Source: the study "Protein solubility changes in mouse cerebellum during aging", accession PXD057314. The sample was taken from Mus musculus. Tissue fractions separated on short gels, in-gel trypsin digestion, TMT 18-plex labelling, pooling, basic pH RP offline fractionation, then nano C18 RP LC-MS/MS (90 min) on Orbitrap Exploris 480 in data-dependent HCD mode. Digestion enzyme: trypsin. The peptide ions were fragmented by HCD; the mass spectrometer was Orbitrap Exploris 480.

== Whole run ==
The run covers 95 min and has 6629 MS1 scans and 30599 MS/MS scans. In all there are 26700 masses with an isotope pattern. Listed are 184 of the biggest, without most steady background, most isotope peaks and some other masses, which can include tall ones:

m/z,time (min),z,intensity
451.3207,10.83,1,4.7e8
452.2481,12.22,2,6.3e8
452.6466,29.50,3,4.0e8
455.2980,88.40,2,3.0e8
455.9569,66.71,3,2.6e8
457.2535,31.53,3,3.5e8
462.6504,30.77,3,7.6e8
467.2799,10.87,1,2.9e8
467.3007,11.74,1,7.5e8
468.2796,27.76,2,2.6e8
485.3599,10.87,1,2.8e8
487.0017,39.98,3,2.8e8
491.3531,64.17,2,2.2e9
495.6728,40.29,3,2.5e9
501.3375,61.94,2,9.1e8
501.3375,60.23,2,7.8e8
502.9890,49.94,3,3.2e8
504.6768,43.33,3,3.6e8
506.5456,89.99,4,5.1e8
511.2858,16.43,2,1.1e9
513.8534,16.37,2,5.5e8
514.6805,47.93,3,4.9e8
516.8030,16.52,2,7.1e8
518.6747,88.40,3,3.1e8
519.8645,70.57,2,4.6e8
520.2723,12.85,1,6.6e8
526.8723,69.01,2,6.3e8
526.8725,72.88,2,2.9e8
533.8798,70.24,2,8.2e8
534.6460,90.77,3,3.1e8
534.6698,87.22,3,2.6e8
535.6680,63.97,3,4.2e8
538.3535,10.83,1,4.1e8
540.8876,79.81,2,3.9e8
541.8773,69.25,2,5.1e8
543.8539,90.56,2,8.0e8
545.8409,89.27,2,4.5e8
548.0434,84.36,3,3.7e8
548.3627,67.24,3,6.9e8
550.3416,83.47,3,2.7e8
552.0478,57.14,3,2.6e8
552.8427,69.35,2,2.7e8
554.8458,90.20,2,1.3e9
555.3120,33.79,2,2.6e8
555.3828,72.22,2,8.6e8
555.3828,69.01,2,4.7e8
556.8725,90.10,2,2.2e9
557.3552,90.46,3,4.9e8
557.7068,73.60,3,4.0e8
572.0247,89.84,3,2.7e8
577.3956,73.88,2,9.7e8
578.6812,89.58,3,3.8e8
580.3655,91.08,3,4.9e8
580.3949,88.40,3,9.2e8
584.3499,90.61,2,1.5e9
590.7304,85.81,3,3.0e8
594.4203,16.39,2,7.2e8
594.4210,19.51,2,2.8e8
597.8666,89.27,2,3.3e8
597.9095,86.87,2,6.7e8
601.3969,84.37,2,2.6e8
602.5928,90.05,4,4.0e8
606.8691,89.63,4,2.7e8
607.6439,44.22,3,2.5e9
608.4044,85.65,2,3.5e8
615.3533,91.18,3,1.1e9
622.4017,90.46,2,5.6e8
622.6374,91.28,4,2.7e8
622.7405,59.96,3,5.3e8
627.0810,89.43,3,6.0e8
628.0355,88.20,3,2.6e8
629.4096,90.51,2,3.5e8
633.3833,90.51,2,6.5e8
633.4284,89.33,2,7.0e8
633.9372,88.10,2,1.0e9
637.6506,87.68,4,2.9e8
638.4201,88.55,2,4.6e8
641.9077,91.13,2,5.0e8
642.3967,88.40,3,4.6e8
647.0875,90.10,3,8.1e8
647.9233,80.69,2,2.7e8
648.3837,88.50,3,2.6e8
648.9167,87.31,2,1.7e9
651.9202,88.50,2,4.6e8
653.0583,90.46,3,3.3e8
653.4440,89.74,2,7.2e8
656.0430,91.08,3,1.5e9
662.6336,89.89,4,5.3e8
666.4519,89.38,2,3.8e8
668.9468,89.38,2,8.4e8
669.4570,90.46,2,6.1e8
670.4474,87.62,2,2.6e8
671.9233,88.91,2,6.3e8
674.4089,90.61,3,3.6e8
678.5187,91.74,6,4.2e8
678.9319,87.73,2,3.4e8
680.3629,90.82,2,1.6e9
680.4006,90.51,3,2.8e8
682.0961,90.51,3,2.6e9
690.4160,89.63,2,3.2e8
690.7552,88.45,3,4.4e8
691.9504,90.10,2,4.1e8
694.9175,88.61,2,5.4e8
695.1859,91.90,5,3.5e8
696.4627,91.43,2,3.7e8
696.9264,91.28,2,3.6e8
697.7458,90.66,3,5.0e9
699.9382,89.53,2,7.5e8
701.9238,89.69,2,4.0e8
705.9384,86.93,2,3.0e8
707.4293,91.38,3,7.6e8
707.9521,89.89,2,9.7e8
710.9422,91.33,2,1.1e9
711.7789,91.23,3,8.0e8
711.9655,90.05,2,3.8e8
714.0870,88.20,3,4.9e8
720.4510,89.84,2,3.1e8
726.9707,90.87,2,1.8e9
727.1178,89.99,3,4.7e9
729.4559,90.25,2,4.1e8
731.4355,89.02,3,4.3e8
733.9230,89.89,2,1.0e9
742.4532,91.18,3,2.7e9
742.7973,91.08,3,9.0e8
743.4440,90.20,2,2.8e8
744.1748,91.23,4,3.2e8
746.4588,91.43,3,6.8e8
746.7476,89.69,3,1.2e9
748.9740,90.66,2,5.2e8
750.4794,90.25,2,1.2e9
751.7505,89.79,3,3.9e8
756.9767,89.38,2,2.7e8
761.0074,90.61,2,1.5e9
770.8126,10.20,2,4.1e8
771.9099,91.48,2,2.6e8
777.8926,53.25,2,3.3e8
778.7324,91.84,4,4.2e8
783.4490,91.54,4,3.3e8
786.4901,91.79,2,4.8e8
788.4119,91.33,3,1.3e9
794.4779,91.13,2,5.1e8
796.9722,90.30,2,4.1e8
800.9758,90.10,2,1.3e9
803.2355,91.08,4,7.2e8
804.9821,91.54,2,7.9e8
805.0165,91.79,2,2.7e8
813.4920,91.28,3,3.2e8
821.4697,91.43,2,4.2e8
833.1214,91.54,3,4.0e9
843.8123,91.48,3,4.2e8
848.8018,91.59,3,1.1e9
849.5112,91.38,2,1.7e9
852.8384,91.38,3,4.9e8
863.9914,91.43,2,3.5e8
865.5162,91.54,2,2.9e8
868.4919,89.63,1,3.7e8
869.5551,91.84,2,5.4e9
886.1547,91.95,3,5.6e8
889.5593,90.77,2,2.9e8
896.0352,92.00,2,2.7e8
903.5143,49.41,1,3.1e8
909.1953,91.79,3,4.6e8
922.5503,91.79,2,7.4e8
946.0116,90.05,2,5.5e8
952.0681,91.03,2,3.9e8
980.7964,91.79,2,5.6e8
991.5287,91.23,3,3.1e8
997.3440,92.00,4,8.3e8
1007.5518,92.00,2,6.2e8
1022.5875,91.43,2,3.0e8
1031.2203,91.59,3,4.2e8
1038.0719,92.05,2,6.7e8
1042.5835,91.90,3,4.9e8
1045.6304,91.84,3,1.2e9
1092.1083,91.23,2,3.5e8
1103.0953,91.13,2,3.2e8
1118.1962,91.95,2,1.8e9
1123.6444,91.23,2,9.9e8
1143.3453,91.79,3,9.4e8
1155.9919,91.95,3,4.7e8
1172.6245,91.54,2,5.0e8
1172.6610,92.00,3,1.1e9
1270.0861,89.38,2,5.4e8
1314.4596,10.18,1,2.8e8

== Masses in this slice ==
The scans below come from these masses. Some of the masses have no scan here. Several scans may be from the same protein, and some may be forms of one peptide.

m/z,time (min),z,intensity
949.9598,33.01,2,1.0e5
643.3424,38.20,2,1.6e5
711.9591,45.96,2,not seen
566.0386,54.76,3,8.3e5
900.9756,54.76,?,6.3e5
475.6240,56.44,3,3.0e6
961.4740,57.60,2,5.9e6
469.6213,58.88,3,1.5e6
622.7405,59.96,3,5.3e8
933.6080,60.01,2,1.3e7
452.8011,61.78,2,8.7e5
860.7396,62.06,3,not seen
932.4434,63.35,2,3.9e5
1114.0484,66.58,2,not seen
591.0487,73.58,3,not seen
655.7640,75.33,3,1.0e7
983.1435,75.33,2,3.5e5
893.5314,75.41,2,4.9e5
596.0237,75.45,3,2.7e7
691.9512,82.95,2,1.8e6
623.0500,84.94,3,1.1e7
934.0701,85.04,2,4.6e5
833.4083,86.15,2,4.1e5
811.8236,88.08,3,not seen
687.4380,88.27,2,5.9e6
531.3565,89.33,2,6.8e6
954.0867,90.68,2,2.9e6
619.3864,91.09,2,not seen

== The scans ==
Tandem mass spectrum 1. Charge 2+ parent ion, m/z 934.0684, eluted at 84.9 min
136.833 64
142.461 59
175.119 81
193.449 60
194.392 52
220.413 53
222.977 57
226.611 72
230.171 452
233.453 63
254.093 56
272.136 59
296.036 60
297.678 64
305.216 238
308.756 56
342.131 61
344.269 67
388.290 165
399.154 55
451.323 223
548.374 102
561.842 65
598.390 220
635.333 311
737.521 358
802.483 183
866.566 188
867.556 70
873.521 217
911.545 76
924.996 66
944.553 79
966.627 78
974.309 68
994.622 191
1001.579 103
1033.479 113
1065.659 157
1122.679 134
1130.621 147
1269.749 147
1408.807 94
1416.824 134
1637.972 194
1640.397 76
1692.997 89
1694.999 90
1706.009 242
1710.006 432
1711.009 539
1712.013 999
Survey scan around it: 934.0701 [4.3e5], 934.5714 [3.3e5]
Interpretation: (+304.21)-K(+304.21)EGAAGFFK(+304.21) (near certain)
Fragment ions: 305.216 intact tag | 451.323 y1 | 561.842 b6^2 | 598.390 y2 | 737.521 b1 | 802.483 y4 | 866.566 b2 | 873.521 y5 | 944.553 y6 | 966.627 a4 | 994.622 b4 | 1001.579 y7 | 1065.659 b5 | 1122.679 b6 | 1130.621 y8 | 1269.749 b7 | 1416.824 b8

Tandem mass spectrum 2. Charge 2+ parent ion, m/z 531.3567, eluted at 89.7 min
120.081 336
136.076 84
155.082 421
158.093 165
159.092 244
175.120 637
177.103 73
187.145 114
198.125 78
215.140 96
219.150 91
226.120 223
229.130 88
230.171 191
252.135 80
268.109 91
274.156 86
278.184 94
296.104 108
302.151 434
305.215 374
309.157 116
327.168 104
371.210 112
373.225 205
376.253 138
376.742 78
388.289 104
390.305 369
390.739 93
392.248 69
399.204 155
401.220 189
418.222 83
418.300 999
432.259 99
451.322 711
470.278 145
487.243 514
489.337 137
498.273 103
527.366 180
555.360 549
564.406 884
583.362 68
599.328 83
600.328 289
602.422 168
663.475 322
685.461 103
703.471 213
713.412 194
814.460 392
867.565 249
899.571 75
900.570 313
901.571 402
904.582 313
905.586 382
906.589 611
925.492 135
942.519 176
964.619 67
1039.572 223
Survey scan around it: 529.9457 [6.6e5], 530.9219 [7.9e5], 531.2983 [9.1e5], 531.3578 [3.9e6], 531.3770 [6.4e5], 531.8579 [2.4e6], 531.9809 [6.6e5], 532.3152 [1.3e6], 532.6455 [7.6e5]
Interpretation: (+304.21)-ALLTLAR (very likely)
Fragment ions: 158.093 y1-17 | 175.120 y1 | 229.130 y2-17 | 278.184 y5-18^2 | 305.215 intact tag | 376.253 b1 | 489.337 b2 | 555.360 y5-18 | 602.422 b3 | 685.461 b4-18 | 703.471 b4

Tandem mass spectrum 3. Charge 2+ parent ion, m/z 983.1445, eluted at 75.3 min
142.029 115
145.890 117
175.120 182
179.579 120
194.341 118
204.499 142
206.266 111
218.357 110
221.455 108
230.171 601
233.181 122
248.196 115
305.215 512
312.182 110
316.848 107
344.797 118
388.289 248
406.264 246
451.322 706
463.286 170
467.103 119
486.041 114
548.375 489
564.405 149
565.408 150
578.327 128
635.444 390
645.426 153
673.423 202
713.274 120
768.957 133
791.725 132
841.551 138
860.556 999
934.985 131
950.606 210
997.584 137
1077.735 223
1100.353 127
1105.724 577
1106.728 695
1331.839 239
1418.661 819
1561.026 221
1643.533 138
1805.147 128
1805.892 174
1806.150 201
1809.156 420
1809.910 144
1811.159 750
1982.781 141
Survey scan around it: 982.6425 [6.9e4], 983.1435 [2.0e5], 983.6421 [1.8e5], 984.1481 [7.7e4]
Interpretation: (+304.21)-TGPIK(+304.21)PQAIK(+304.21) (near certain)
Fragment ions: 305.215 intact tag | 406.264 b1 | 451.322 y1 | 463.286 b2 | 564.405 y2 | 635.444 y3 | 645.426 a4 | 673.423 b4 | 860.556 y5 | 1077.735 a5 | 1105.724 b5 | 1106.728 b5+i

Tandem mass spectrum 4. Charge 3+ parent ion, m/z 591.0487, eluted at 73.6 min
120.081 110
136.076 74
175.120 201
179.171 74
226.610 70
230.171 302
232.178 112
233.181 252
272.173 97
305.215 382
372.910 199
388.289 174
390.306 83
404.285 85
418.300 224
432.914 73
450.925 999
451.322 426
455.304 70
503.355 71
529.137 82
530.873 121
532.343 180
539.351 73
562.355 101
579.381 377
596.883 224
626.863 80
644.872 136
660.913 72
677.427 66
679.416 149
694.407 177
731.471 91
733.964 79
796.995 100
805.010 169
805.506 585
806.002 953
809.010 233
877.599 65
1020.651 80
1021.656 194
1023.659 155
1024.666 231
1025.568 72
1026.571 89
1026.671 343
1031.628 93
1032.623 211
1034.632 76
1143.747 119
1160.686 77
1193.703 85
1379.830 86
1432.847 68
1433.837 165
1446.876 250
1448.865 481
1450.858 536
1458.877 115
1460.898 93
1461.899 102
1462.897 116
Interpretation: (+304.21)-LNK(+304.21)LDQK(+304.21) (very likely)
Fragment ions: 305.215 intact tag | 390.306 a1 | 418.300 b1 | 451.322 y1 | 532.343 b2 | 562.355 y2-17 | 579.381 y2 | 596.883 b5^2 | 660.913 b6^2 | 677.427 y6^2 | 694.407 y3

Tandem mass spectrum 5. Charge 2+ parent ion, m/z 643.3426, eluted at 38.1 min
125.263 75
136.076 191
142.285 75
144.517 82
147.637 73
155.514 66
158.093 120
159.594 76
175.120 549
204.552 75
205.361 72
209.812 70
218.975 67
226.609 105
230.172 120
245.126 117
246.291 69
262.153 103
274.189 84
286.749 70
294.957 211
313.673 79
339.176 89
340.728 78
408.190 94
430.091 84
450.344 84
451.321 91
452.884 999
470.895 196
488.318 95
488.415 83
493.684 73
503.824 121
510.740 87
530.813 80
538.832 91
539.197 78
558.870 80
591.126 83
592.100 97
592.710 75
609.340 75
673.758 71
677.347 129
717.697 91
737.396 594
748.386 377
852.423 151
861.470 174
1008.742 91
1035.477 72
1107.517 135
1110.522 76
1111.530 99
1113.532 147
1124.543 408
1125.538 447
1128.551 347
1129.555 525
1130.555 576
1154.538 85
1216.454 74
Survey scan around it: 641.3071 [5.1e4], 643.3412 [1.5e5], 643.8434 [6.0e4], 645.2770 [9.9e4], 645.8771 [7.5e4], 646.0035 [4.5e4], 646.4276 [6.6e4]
Interpretation: (+304.21)-EDQALYSR (near certain)
Fragment ions: 136.076 imm. Y | 158.093 y1-17 | 175.120 y1 | 245.126 y2-17 | 262.153 y2 | 408.190 y3-17 | 609.340 y5 | 677.347 b3 | 737.396 y6 | 748.386 b4 | 852.423 y7 | 861.470 b5

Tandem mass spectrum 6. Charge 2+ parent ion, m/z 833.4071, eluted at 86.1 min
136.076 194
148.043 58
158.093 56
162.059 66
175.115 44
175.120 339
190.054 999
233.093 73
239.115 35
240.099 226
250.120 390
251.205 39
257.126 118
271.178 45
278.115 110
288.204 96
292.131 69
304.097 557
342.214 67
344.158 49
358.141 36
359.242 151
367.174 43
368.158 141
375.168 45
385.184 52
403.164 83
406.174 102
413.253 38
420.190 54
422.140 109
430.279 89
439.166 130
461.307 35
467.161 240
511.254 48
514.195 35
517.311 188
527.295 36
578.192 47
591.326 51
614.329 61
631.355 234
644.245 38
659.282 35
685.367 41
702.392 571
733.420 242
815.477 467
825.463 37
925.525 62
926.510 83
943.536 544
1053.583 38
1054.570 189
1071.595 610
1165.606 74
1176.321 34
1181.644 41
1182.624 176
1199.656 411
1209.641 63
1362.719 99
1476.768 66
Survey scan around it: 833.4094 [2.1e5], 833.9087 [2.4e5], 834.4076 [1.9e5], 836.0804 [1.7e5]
Interpretation: (+42.01)-M(+15.99)NYQQQLANSAAIR (near certain)
Fragment ions: 136.076 imm. Y | 158.093 y1-17 | 162.059 a1 | 175.120 y1 | 190.054 b1 | 240.099 b2-64 | 250.120 internal-NY-28 | 257.126 internal-QQ | 271.178 y2-17 | 278.115 internal-NY | 288.204 y2 | 292.131 internal-YQ | 304.097 b2 | 342.214 y3-17 | 344.158 internal-ANSA | 359.242 y3 | 385.184 internal-QQQ | 403.164 b3-64 | 406.174 internal-NYQ | 413.253 y4-17 | 420.190 internal-YQQ | 430.279 y4 | 439.166 a3 | 467.161 b3 | 517.311 y5 | 527.295 y10-18^2 | 578.192 b4-17 | 591.326 y11-18^2 | 614.329 y6-17 | 631.355 y6 | 659.282 b5-64 | 685.367 y7-17 | 702.392 y7 | 815.477 y8 | 925.525 y9-18 | 926.510 y9-17 | 943.536 y9 | 1053.583 y10-18 | 1054.570 y10-17 | 1071.595 y10 | 1181.644 y11-18 | 1182.624 y11-17 | 1199.656 y11 | 1362.719 y12 | 1476.768 y13

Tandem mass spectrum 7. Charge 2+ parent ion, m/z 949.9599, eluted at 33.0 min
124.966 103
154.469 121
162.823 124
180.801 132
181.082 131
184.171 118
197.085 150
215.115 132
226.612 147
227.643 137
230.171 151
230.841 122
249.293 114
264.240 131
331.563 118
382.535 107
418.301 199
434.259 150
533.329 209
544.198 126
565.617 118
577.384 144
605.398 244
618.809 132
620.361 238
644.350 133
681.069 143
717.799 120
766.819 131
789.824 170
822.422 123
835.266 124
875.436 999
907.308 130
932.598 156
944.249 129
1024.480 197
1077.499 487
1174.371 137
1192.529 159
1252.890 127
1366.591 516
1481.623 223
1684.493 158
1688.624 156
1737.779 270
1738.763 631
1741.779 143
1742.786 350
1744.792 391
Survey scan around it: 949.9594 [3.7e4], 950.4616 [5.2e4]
Interpretation: (+304.21)-LDSSDSDSGSGQVQGR (very likely)
Fragment ions: 215.115 y2-17 | 418.301 b1 | 533.329 b2 | 620.361 b3 | 644.350 y6 | 822.422 b5 | 875.436 y9 | 1024.480 b7 | 1077.499 y11 | 1192.529 y12 | 1366.591 y14 | 1481.623 y15

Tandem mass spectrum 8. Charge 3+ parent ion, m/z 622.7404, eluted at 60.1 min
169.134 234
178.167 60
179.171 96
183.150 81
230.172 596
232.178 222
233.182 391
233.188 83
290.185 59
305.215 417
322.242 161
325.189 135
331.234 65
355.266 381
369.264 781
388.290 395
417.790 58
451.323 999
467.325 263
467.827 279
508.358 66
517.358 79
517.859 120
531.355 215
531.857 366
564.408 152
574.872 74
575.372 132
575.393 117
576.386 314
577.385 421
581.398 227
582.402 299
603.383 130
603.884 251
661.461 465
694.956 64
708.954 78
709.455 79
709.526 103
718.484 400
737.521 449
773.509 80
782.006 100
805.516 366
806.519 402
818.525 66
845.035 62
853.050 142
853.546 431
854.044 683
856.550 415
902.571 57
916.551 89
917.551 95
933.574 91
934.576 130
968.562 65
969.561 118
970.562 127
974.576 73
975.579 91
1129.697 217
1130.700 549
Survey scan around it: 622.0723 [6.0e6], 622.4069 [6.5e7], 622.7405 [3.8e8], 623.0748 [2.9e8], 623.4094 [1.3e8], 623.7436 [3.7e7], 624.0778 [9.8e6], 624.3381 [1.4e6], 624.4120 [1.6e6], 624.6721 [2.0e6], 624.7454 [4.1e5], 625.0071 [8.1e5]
Interpretation: (+304.21)-K(+304.21)PVQSGPLK(+304.21) (near certain)
Fragment ions: 305.215 intact tag | 325.189 internal-PVQ | 331.234 y3^2 | 369.264 b1^2 | 417.790 b2^2 | 451.323 y1 | 467.325 b3^2 | 467.827 b3^2+i | 531.355 b4^2 | 564.408 y2 | 574.872 b5^2 | 603.383 b6^2 | 661.461 y3 | 709.526 a1 | 718.484 y4 | 737.521 b1 | 805.516 y5 | 916.551 y6-17 | 917.551 y6-17+i | 933.574 y6 | 1129.697 y8

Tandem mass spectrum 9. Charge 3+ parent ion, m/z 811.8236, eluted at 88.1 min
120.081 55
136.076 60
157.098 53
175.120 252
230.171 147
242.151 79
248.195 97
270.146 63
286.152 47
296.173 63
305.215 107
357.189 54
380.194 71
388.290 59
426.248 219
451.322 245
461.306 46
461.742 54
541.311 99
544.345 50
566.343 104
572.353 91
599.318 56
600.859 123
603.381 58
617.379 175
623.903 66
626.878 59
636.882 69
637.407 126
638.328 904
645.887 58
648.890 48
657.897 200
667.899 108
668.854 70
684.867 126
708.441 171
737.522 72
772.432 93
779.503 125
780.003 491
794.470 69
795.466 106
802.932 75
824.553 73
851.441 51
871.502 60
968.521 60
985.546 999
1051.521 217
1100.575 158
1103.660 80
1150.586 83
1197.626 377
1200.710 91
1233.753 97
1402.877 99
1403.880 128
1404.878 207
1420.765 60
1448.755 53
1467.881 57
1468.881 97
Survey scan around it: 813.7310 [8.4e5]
Interpretation: (+304.21)-K(+304.21)SPPSQPPANIAWK(+304.21) (near certain)
Fragment ions: 305.215 intact tag | 451.322 y1 | 461.306 b3^2 | 544.345 b5-18^2 | 600.859 y8^2 | 617.379 b6^2 | 637.407 y2 | 708.441 y3 | 737.522 b1 | 824.553 b2 | 1103.660 y7 | 1200.710 y8 | 1233.753 b6

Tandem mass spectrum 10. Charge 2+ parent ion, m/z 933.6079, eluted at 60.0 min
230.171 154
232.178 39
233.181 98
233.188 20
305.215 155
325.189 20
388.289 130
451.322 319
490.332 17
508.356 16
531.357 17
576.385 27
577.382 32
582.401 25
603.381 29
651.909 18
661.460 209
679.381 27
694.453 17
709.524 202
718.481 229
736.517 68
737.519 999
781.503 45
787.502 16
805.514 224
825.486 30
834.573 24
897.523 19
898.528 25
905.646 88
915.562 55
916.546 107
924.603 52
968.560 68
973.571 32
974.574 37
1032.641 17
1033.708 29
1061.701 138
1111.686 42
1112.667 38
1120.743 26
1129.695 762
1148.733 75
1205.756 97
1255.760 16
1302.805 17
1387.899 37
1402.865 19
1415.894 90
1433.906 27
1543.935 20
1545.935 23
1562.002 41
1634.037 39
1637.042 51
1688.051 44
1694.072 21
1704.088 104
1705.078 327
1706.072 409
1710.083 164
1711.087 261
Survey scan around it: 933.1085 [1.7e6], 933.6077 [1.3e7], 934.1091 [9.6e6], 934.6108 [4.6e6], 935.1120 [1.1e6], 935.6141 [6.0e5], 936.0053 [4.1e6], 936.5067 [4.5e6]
The same neutral mass as scan 8, in a different charge state and at about the same time. Recurring here: scan 8's b1, b4^2, b6^2, y1, y3, y4, y5 and y8.
Interpretation: (+304.21)-K(+304.21)PVQSGPLK(+304.21) (near certain)
Fragment ions: 305.215 intact tag | 325.189 internal-PVQ | 451.322 y1 | 531.357 b4^2 | 603.381 b6^2 | 651.909 b7^2 | 661.460 y3 | 709.524 a1 | 718.481 y4 | 737.519 b1 | 787.502 y5-18 | 805.514 y5 | 834.573 b2 | 905.646 a3 | 915.562 y6-18 | 916.546 y6-17 | 924.603 precursor-18^2 | 1032.641 y7 | 1033.708 a4 | 1061.701 b4 | 1111.686 y8-18 | 1112.667 y8-17 | 1120.743 a5 | 1129.695 y8 | 1148.733 b5 | 1205.756 b6 | 1302.805 b7 | 1387.899 a8 | 1415.894 b8

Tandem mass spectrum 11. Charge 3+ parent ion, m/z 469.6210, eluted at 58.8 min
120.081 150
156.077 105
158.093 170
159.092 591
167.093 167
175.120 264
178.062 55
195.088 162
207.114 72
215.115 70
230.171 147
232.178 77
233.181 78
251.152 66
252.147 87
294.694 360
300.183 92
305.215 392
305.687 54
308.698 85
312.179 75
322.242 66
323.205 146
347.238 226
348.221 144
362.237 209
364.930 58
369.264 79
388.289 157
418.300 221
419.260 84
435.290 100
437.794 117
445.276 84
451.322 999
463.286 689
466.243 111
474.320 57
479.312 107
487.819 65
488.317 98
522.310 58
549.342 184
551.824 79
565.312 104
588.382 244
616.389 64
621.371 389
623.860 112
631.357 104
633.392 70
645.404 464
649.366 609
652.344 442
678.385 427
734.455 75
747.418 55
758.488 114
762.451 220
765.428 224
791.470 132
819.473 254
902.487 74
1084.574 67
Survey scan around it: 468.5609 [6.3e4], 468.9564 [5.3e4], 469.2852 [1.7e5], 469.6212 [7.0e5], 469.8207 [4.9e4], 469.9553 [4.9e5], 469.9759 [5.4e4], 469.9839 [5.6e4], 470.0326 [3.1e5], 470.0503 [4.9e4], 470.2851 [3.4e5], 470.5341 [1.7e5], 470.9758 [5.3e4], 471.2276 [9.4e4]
Interpretation: (+304.21)-GTWLGHK(+304.21) (near certain)
Fragment ions: 159.092 imm. W | 167.093 internal-GH-28 | 195.088 internal-GH | 294.694 y2^2 | 305.215 intact tag | 323.205 y3^2 | 362.237 b1 | 435.290 a2 | 445.276 b2-18 | 451.322 y1 | 463.286 b2 | 588.382 y2 | 621.371 a3 | 631.357 b3-18 | 645.404 y3 | 649.366 b3 | 734.455 a4 | 758.488 y4 | 762.451 b4 | 819.473 b5

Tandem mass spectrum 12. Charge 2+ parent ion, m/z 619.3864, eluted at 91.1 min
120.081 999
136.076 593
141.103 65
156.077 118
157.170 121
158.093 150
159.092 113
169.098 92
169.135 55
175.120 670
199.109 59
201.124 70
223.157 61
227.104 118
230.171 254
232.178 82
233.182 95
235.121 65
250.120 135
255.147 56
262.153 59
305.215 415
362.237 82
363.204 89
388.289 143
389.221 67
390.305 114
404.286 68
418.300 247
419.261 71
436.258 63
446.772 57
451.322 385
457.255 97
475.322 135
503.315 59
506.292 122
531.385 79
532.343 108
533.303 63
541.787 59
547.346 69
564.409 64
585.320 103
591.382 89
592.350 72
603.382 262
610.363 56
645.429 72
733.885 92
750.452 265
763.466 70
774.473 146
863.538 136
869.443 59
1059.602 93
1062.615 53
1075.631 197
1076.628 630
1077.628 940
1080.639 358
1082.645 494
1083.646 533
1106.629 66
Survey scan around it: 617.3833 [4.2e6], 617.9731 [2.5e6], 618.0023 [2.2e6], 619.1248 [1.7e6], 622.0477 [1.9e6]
Interpretation: (+304.21)-GIQFLISR (near certain)
Fragment ions: 120.081 imm. F | 158.093 y1-17 | 175.120 y1 | 262.153 y2 | 305.215 intact tag | 362.237 b1 | 389.221 internal-IQF | 475.322 b2 | 603.382 b3 | 750.452 b4 | 863.538 b5

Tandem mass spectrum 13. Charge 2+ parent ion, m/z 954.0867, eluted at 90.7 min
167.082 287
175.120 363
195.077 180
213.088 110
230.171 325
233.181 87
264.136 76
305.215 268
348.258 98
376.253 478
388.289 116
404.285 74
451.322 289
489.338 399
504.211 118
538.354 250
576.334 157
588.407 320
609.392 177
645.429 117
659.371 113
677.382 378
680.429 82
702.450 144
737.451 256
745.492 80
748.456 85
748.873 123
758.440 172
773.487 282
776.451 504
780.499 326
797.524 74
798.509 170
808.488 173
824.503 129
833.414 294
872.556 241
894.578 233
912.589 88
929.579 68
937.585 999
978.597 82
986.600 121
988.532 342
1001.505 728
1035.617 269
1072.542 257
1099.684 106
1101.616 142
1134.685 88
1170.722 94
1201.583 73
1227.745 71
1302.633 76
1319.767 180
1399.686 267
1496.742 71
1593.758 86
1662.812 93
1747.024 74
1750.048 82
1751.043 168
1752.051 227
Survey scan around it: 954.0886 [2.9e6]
Interpretation: (+304.21)-ALVGGAVGGLAGAASK(+304.21) (near certain)
Fragment ions: 305.215 intact tag | 348.258 a1 | 376.253 b1 | 451.322 y1 | 489.338 b2 | 538.354 y2 | 588.407 b3 | 609.392 y3 | 645.429 b4 | 680.429 y4 | 702.450 b5 | 737.451 y5 | 745.492 a6 | 773.487 b6 | 808.488 y6 | 872.556 b7 | 929.579 b8 | 978.597 y8 | 986.600 b9 | 1035.617 y9 | 1099.684 b10 | 1134.685 y10 | 1170.722 b11 | 1227.745 b12 | 1319.767 y13

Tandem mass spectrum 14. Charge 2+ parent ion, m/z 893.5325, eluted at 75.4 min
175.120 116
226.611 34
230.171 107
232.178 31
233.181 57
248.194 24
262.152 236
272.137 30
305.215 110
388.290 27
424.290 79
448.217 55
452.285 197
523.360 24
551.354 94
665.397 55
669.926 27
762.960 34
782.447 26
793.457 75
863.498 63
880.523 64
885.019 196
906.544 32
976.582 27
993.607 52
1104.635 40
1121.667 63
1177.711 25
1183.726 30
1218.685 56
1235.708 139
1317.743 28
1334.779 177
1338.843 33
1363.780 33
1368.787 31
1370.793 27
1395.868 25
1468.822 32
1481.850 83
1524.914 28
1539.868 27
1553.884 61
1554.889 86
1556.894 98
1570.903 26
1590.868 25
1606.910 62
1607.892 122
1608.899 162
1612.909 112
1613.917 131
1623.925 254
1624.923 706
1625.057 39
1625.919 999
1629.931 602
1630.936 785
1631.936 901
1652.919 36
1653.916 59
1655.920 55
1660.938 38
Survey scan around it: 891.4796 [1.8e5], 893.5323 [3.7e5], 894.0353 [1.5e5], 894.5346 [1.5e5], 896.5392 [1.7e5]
Interpretation: (+304.21)-FVNQLK(+304.21)GESR (near certain)
Fragment ions: 175.120 y1 | 262.152 y2 | 305.215 intact tag | 424.290 a1 | 448.217 y4 | 452.285 b1 | 523.360 a2 | 551.354 b2 | 665.397 b3 | 669.926 b6^2 | 762.960 b8^2 | 793.457 b4 | 863.498 y5-17 | 880.523 y5 | 885.019 precursor-17^2 | 906.544 b5 | 976.582 y6-17 | 993.607 y6 | 1104.635 y7-17 | 1121.667 y7 | 1218.685 y8-17 | 1235.708 y8 | 1317.743 y9-17 | 1334.779 y9 | 1338.843 b6 | 1395.868 b7 | 1524.914 b8

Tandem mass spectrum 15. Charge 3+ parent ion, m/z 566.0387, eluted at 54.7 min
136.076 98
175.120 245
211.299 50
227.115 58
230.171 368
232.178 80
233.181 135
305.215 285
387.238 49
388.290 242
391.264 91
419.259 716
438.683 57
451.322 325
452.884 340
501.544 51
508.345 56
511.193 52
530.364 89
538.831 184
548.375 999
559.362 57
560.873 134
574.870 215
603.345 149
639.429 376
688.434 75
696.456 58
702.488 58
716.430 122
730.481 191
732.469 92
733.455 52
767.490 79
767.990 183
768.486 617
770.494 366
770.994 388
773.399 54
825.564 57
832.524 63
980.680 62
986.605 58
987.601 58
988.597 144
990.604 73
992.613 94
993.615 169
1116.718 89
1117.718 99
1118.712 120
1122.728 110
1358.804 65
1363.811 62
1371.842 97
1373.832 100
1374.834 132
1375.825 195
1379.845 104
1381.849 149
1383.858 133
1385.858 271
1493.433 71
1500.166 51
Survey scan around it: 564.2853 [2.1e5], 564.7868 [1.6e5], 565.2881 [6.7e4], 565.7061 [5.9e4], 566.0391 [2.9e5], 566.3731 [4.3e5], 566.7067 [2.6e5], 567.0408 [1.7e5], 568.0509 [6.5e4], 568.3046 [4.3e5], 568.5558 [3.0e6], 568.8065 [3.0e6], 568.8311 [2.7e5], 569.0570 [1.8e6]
Interpretation: (+304.21)-NPSLK(+304.21)PK(+304.21) (near certain)
Fragment ions: 305.215 intact tag | 391.264 a1 | 419.259 b1 | 451.322 y1 | 530.364 y2-18 | 548.375 y2 | 574.870 b5^2 | 603.345 b3 | 639.429 y6^2 | 688.434 a4 | 716.430 b4 | 730.481 internal-PSLK(+304.21) | 980.680 y3

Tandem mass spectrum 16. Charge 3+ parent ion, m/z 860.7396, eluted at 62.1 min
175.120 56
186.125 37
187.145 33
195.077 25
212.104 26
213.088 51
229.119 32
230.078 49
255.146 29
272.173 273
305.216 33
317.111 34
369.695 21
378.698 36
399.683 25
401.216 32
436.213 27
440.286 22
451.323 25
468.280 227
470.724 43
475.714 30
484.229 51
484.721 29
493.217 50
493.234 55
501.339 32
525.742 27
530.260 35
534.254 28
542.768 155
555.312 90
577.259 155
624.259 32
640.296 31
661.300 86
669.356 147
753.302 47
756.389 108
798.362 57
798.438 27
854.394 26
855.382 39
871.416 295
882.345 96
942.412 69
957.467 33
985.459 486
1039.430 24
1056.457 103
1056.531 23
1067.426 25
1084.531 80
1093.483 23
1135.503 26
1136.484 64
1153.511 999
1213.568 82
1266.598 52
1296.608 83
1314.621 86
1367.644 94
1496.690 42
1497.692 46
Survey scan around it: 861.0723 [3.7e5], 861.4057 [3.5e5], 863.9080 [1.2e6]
Interpretation: (+304.21)-YSNSDNVETIPNSGHMEEPR (near certain)
Fragment ions: 175.120 y1 | 212.104 internal-PN | 229.119 internal-VE | 230.078 internal-DN | 255.146 y2-17 | 272.173 y2 | 305.216 intact tag | 317.111 internal-NSD | 399.683 y6^2 | 401.216 y3 | 440.286 a1 | 468.280 b1 | 493.217 internal-PNSGH | 530.260 y4 | 555.312 b2 | 577.259 y10^2 | 624.259 internal-PNSGHM | 661.300 y5 | 669.356 b3 | 756.389 b4 | 798.362 y6 | 854.394 b5-17 | 855.382 y7 | 871.416 b5 | 942.412 y8 | 957.467 a6 | 985.459 b6 | 1039.430 y9-17 | 1056.457 y9 | 1056.531 a7 | 1084.531 b7 | 1135.503 y10-18 | 1136.484 y10-17 | 1153.511 y10 | 1213.568 b8 | 1266.598 y11 | 1296.608 b9-18 | 1314.621 b9 | 1367.644 y12 | 1496.690 y13 | 1497.692 y13+i

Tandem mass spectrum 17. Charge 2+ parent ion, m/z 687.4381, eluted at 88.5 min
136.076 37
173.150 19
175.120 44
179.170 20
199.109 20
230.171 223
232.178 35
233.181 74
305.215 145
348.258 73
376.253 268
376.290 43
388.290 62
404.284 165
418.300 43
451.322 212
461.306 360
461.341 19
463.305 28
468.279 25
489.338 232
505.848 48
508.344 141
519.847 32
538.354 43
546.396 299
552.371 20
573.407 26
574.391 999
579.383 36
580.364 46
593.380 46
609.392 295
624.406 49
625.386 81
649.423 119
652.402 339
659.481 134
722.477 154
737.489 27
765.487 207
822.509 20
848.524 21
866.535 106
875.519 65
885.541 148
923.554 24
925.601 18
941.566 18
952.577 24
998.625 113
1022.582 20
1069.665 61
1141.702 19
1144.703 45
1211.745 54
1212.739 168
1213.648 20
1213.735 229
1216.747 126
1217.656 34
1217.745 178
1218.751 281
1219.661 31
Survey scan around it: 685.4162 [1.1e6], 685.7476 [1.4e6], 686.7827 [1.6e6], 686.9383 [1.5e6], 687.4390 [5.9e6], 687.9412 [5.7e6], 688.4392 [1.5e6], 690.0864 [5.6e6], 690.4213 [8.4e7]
Interpretation: (+304.21)-ALYITGK(+304.21) (near certain)
Fragment ions: 136.076 imm. Y | 305.215 intact tag | 348.258 a1 | 376.253 b1 | 451.322 y1 | 461.341 a2 | 489.338 b2 | 508.344 y2 | 609.392 y3 | 624.406 a3 | 652.402 b3 | 722.477 y4 | 737.489 a4 | 765.487 b4 | 848.524 b5-18 | 866.535 b5 | 885.541 y5 | 923.554 b6 | 998.625 y6

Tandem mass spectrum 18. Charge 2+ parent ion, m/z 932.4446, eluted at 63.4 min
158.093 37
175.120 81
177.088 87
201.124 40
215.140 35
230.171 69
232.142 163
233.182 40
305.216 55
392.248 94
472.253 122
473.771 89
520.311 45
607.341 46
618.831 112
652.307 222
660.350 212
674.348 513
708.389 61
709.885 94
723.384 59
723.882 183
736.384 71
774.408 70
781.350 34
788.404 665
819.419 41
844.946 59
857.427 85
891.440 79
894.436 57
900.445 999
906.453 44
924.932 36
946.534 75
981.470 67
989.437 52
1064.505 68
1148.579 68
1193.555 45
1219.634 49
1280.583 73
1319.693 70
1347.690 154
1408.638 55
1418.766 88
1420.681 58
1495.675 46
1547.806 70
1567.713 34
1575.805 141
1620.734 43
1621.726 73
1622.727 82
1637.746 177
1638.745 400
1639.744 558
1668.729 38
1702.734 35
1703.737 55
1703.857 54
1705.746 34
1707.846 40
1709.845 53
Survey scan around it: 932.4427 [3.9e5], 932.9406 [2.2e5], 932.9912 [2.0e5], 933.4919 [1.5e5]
Interpretation: (+304.21)-SQSEM(+15.99)SLEGFSEGR (very likely)
Fragment ions: 158.093 y1-17 | 175.120 y1 | 232.142 y2 | 305.216 intact tag | 392.248 b1 | 520.311 b2 | 607.341 b3 | 652.307 y6 | 708.389 a4 | 736.384 b4 | 781.350 y7 | 819.419 b5-64 | 894.436 y8 | 900.445 precursor-64^2 | 906.453 b6-64 | 981.470 y9 | 1064.505 y10-64 | 1148.579 b8-64 | 1193.555 y11-64 | 1280.583 y12-64 | 1408.638 y13-64

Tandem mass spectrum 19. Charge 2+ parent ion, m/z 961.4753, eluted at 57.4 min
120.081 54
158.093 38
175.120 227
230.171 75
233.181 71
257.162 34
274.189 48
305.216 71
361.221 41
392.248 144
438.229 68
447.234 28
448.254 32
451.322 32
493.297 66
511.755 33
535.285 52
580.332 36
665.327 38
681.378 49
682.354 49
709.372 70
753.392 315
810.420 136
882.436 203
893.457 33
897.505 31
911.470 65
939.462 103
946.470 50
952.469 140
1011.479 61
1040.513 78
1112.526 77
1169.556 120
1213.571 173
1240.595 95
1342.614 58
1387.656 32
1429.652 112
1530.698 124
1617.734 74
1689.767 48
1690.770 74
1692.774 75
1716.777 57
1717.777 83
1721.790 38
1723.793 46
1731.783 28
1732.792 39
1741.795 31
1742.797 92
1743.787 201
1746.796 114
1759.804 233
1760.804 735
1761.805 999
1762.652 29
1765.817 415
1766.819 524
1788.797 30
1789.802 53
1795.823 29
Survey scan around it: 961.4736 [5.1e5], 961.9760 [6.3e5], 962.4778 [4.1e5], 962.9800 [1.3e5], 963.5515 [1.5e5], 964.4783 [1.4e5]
Interpretation: (+304.21)-STSETTEEAFSSSVR (near certain)
Fragment ions: 120.081 imm. F | 158.093 y1-17 | 175.120 y1 | 257.162 y2-17 | 274.189 y2 | 305.216 intact tag | 361.221 y3 | 392.248 b1 | 448.254 y4 | 493.297 b2 | 535.285 y5 | 580.332 b3 | 665.327 y6-17 | 681.378 a4 | 682.354 y6 | 709.372 b4 | 753.392 y7 | 810.420 b5 | 882.436 y8 | 893.457 b6-18 | 911.470 b6 | 952.469 precursor-18^2 | 1011.479 y9 | 1040.513 b7 | 1112.526 y10 | 1169.556 b8 | 1213.571 y11 | 1240.595 b9 | 1342.614 y12 | 1387.656 b10 | 1429.652 y13 | 1530.698 y14

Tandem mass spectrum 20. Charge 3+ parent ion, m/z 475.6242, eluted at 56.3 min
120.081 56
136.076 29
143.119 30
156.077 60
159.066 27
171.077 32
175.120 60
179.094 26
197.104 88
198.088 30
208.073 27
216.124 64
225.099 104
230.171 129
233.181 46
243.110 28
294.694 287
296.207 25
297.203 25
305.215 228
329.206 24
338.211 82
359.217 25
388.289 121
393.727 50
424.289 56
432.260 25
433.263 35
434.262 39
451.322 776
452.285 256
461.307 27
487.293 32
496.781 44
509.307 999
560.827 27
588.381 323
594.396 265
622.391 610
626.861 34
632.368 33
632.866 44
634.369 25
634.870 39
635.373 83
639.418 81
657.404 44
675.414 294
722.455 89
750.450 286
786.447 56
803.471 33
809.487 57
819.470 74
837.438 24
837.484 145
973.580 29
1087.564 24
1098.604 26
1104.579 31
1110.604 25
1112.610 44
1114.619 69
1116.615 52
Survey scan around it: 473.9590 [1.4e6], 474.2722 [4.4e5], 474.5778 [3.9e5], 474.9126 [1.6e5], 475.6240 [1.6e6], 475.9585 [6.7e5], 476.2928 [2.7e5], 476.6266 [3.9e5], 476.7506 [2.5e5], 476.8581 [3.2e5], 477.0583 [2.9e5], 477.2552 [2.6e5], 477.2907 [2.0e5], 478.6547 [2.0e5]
Interpretation: (+304.21)-FGLQSHK(+304.21) (near certain)
Fragment ions: 120.081 imm. F | 197.104 internal-SH-28 | 225.099 internal-SH | 294.694 y2^2 | 305.215 intact tag | 329.206 y3-18^2 | 338.211 y3^2 | 393.727 y4-17^2 | 424.289 a1 | 451.322 y1 | 452.285 b1 | 487.293 y6^2 | 509.307 b2 | 588.381 y2 | 594.396 a3 | 622.391 b3 | 657.404 y3-18 | 675.414 y3 | 722.455 a4 | 750.450 b4 | 786.447 y4-17 | 803.471 y4 | 809.487 a5 | 819.470 b5-18 | 837.484 b5 | 973.580 y6

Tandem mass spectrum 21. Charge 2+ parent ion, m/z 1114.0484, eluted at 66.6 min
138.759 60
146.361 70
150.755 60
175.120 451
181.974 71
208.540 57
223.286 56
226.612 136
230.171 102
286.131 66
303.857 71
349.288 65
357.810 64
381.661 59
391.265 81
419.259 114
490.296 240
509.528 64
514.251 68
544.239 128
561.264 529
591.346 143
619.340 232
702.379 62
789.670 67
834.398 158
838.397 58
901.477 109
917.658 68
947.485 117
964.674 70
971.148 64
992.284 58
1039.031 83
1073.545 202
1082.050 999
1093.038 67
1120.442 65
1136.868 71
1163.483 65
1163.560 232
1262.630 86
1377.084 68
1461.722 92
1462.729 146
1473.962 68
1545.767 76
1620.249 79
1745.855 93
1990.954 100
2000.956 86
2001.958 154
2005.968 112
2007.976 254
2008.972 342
Interpretation: (+304.21)-NAEM(+15.99)AQVSEISSVPSSDR (near certain)
Fragment ions: 175.120 y1 | 391.265 a1 | 419.259 b1 | 490.296 b2 | 544.239 y5-17 | 561.264 y5 | 591.346 a3 | 619.340 b3 | 702.379 b4-64 | 834.398 y8 | 901.477 b6-64 | 947.485 y9 | 1082.050 precursor-64^2 | 1163.560 y11 | 1262.630 y12 | 1461.722 y14 | 1462.729 b11-18

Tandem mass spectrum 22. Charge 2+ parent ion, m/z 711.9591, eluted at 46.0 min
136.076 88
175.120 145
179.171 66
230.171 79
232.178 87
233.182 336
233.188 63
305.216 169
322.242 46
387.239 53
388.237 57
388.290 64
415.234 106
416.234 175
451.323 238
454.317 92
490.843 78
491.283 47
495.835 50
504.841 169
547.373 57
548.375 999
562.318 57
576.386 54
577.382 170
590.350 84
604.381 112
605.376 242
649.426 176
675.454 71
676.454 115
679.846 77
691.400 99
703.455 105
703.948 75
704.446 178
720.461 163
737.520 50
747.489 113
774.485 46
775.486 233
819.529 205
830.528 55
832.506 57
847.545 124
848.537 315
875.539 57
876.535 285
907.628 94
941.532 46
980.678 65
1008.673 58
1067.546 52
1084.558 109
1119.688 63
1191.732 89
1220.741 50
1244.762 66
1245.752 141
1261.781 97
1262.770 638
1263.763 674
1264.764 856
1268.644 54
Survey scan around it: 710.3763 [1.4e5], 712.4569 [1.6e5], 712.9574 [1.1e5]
Interpretation: (+304.21)-WLGITPK(+304.21) (toss-up)
Fragment ions: 305.216 intact tag | 451.323 y1 | 548.375 y2 | 576.386 a2 | 604.381 b2 | 649.426 y3 | 774.485 b4 | 819.529 y5 | 847.545 a5 | 875.539 b5

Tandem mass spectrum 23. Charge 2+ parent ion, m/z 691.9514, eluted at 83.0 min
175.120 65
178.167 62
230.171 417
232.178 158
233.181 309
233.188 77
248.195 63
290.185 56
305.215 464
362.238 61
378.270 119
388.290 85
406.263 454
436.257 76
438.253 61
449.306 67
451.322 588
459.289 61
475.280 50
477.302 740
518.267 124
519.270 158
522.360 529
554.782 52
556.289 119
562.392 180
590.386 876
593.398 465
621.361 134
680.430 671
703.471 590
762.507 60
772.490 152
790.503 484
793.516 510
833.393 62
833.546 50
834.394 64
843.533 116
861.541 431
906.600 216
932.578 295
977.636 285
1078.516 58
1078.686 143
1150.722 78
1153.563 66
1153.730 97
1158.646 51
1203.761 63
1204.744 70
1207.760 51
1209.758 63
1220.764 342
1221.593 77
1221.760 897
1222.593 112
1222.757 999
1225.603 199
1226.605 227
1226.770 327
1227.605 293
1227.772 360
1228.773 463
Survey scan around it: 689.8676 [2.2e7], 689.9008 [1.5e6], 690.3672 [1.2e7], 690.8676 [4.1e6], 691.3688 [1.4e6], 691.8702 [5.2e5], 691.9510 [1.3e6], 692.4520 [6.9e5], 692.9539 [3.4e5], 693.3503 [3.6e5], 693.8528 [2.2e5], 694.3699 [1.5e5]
Interpretation: (+304.21)-TALLSAAK(+304.21) (near certain)
Fragment ions: 305.215 intact tag | 378.270 a1 | 406.263 b1 | 449.306 a2 | 451.322 y1 | 459.289 b2-18 | 477.302 b2 | 522.360 y2 | 562.392 a3 | 590.386 b3 | 593.398 y3 | 680.430 y4 | 703.471 b4 | 762.507 a5 | 772.490 b5-18 | 790.503 b5 | 793.516 y5 | 833.546 a6 | 843.533 b6-18 | 861.541 b6 | 906.600 y6 | 932.578 b7 | 977.636 y7

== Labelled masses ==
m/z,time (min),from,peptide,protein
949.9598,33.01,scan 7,(+304.21)-LDSSDSDSGSGQVQGR,Snapc1
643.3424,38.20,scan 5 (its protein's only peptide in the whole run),(+304.21)-EDQALYSR,Dnph1 (rests on one peptide)
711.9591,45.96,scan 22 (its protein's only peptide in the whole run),(+304.21)-WLGITPK(+304.21) (only a guess),"Fam3d, if the peptide is right (rests on one peptide)"
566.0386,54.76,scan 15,(+304.21)-NPSLK(+304.21)PK(+304.21),Snapc1
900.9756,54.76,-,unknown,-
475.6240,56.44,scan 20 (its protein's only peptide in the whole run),(+304.21)-FGLQSHK(+304.21),Trmt2a (rests on one peptide)
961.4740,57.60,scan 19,(+304.21)-STSETTEEAFSSSVR,Immt
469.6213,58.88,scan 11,(+304.21)-GTWLGHK(+304.21),Dagla
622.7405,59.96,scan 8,(+304.21)-K(+304.21)PVQSGPLK(+304.21),Immt
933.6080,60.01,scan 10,(+304.21)-K(+304.21)PVQSGPLK(+304.21),Immt
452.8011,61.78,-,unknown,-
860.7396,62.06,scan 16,(+304.21)-YSNSDNVETIPNSGHMEEPR,Gpr158
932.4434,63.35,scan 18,(+304.21)-SQSEM(+15.99)SLEGFSEGR,Dagla
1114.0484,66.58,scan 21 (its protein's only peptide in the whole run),(+304.21)-NAEM(+15.99)AQVSEISSVPSSDR,Sacs (rests on one peptide)
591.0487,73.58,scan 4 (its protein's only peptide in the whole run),(+304.21)-LNK(+304.21)LDQK(+304.21),Minar1 (rests on one peptide)
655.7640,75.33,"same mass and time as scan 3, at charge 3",(+304.21)-TGPIK(+304.21)PQAIK(+304.21),Prrc2c
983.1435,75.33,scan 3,(+304.21)-TGPIK(+304.21)PQAIK(+304.21),Prrc2c
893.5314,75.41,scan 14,(+304.21)-FVNQLK(+304.21)GESR,Immt
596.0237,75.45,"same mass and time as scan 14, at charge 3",(+304.21)-FVNQLK(+304.21)GESR,Immt
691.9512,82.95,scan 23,(+304.21)-TALLSAAK(+304.21),Dagla
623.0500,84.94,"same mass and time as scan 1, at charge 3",(+304.21)-K(+304.21)EGAAGFFK(+304.21),Vps13a (or a close relative)
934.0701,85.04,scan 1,(+304.21)-K(+304.21)EGAAGFFK(+304.21),Vps13a (or a close relative)
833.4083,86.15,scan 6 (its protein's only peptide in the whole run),(+42.01)-M(+15.99)NYQQQLANSAAIR,Agap1 (rests on one peptide)
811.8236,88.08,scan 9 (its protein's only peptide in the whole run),(+304.21)-K(+304.21)SPPSQPPANIAWK(+304.21),Cntn6 (rests on one peptide)
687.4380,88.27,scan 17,(+304.21)-ALYITGK(+304.21),Vps13a
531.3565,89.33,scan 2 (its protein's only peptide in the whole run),(+304.21)-ALLTLAR,Fbxo27 (rests on one peptide)
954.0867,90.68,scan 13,(+304.21)-ALVGGAVGGLAGAASK(+304.21),Vps13a
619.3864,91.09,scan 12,(+304.21)-GIQFLISR,Iqsec3

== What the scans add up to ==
- Scans 1, 13 and 17: 3 peptides of Intermembrane lipid transfer protein VPS13A (Vps13a, Q5H8C4). These scans cover residues 1110-1116, 2900-2915 and 2980-2988 of its 3166 residues. 1 of the peptides could also come from a close relative.
- Scans 7 and 15: 2 peptides of snRNA-activating protein complex subunit 1 (Snapc1, Q8K0S9). These scans cover residues 251-257 and 306-321 of its 389 residues.
- Scans 8, 10, 14 and 19: 3 peptides of MICOS complex subunit Mic60 (Immt, Q8CAQ8). These scans cover residues 102-110, 180-194 and 708-717 of its 757 residues.
- Scans 11, 18 and 23: 3 peptides of Diacylglycerol lipase-alpha (Dagla, Q6WQJ1). These scans cover residues 424-430, 672-679 and 728-741 of its 1044 residues.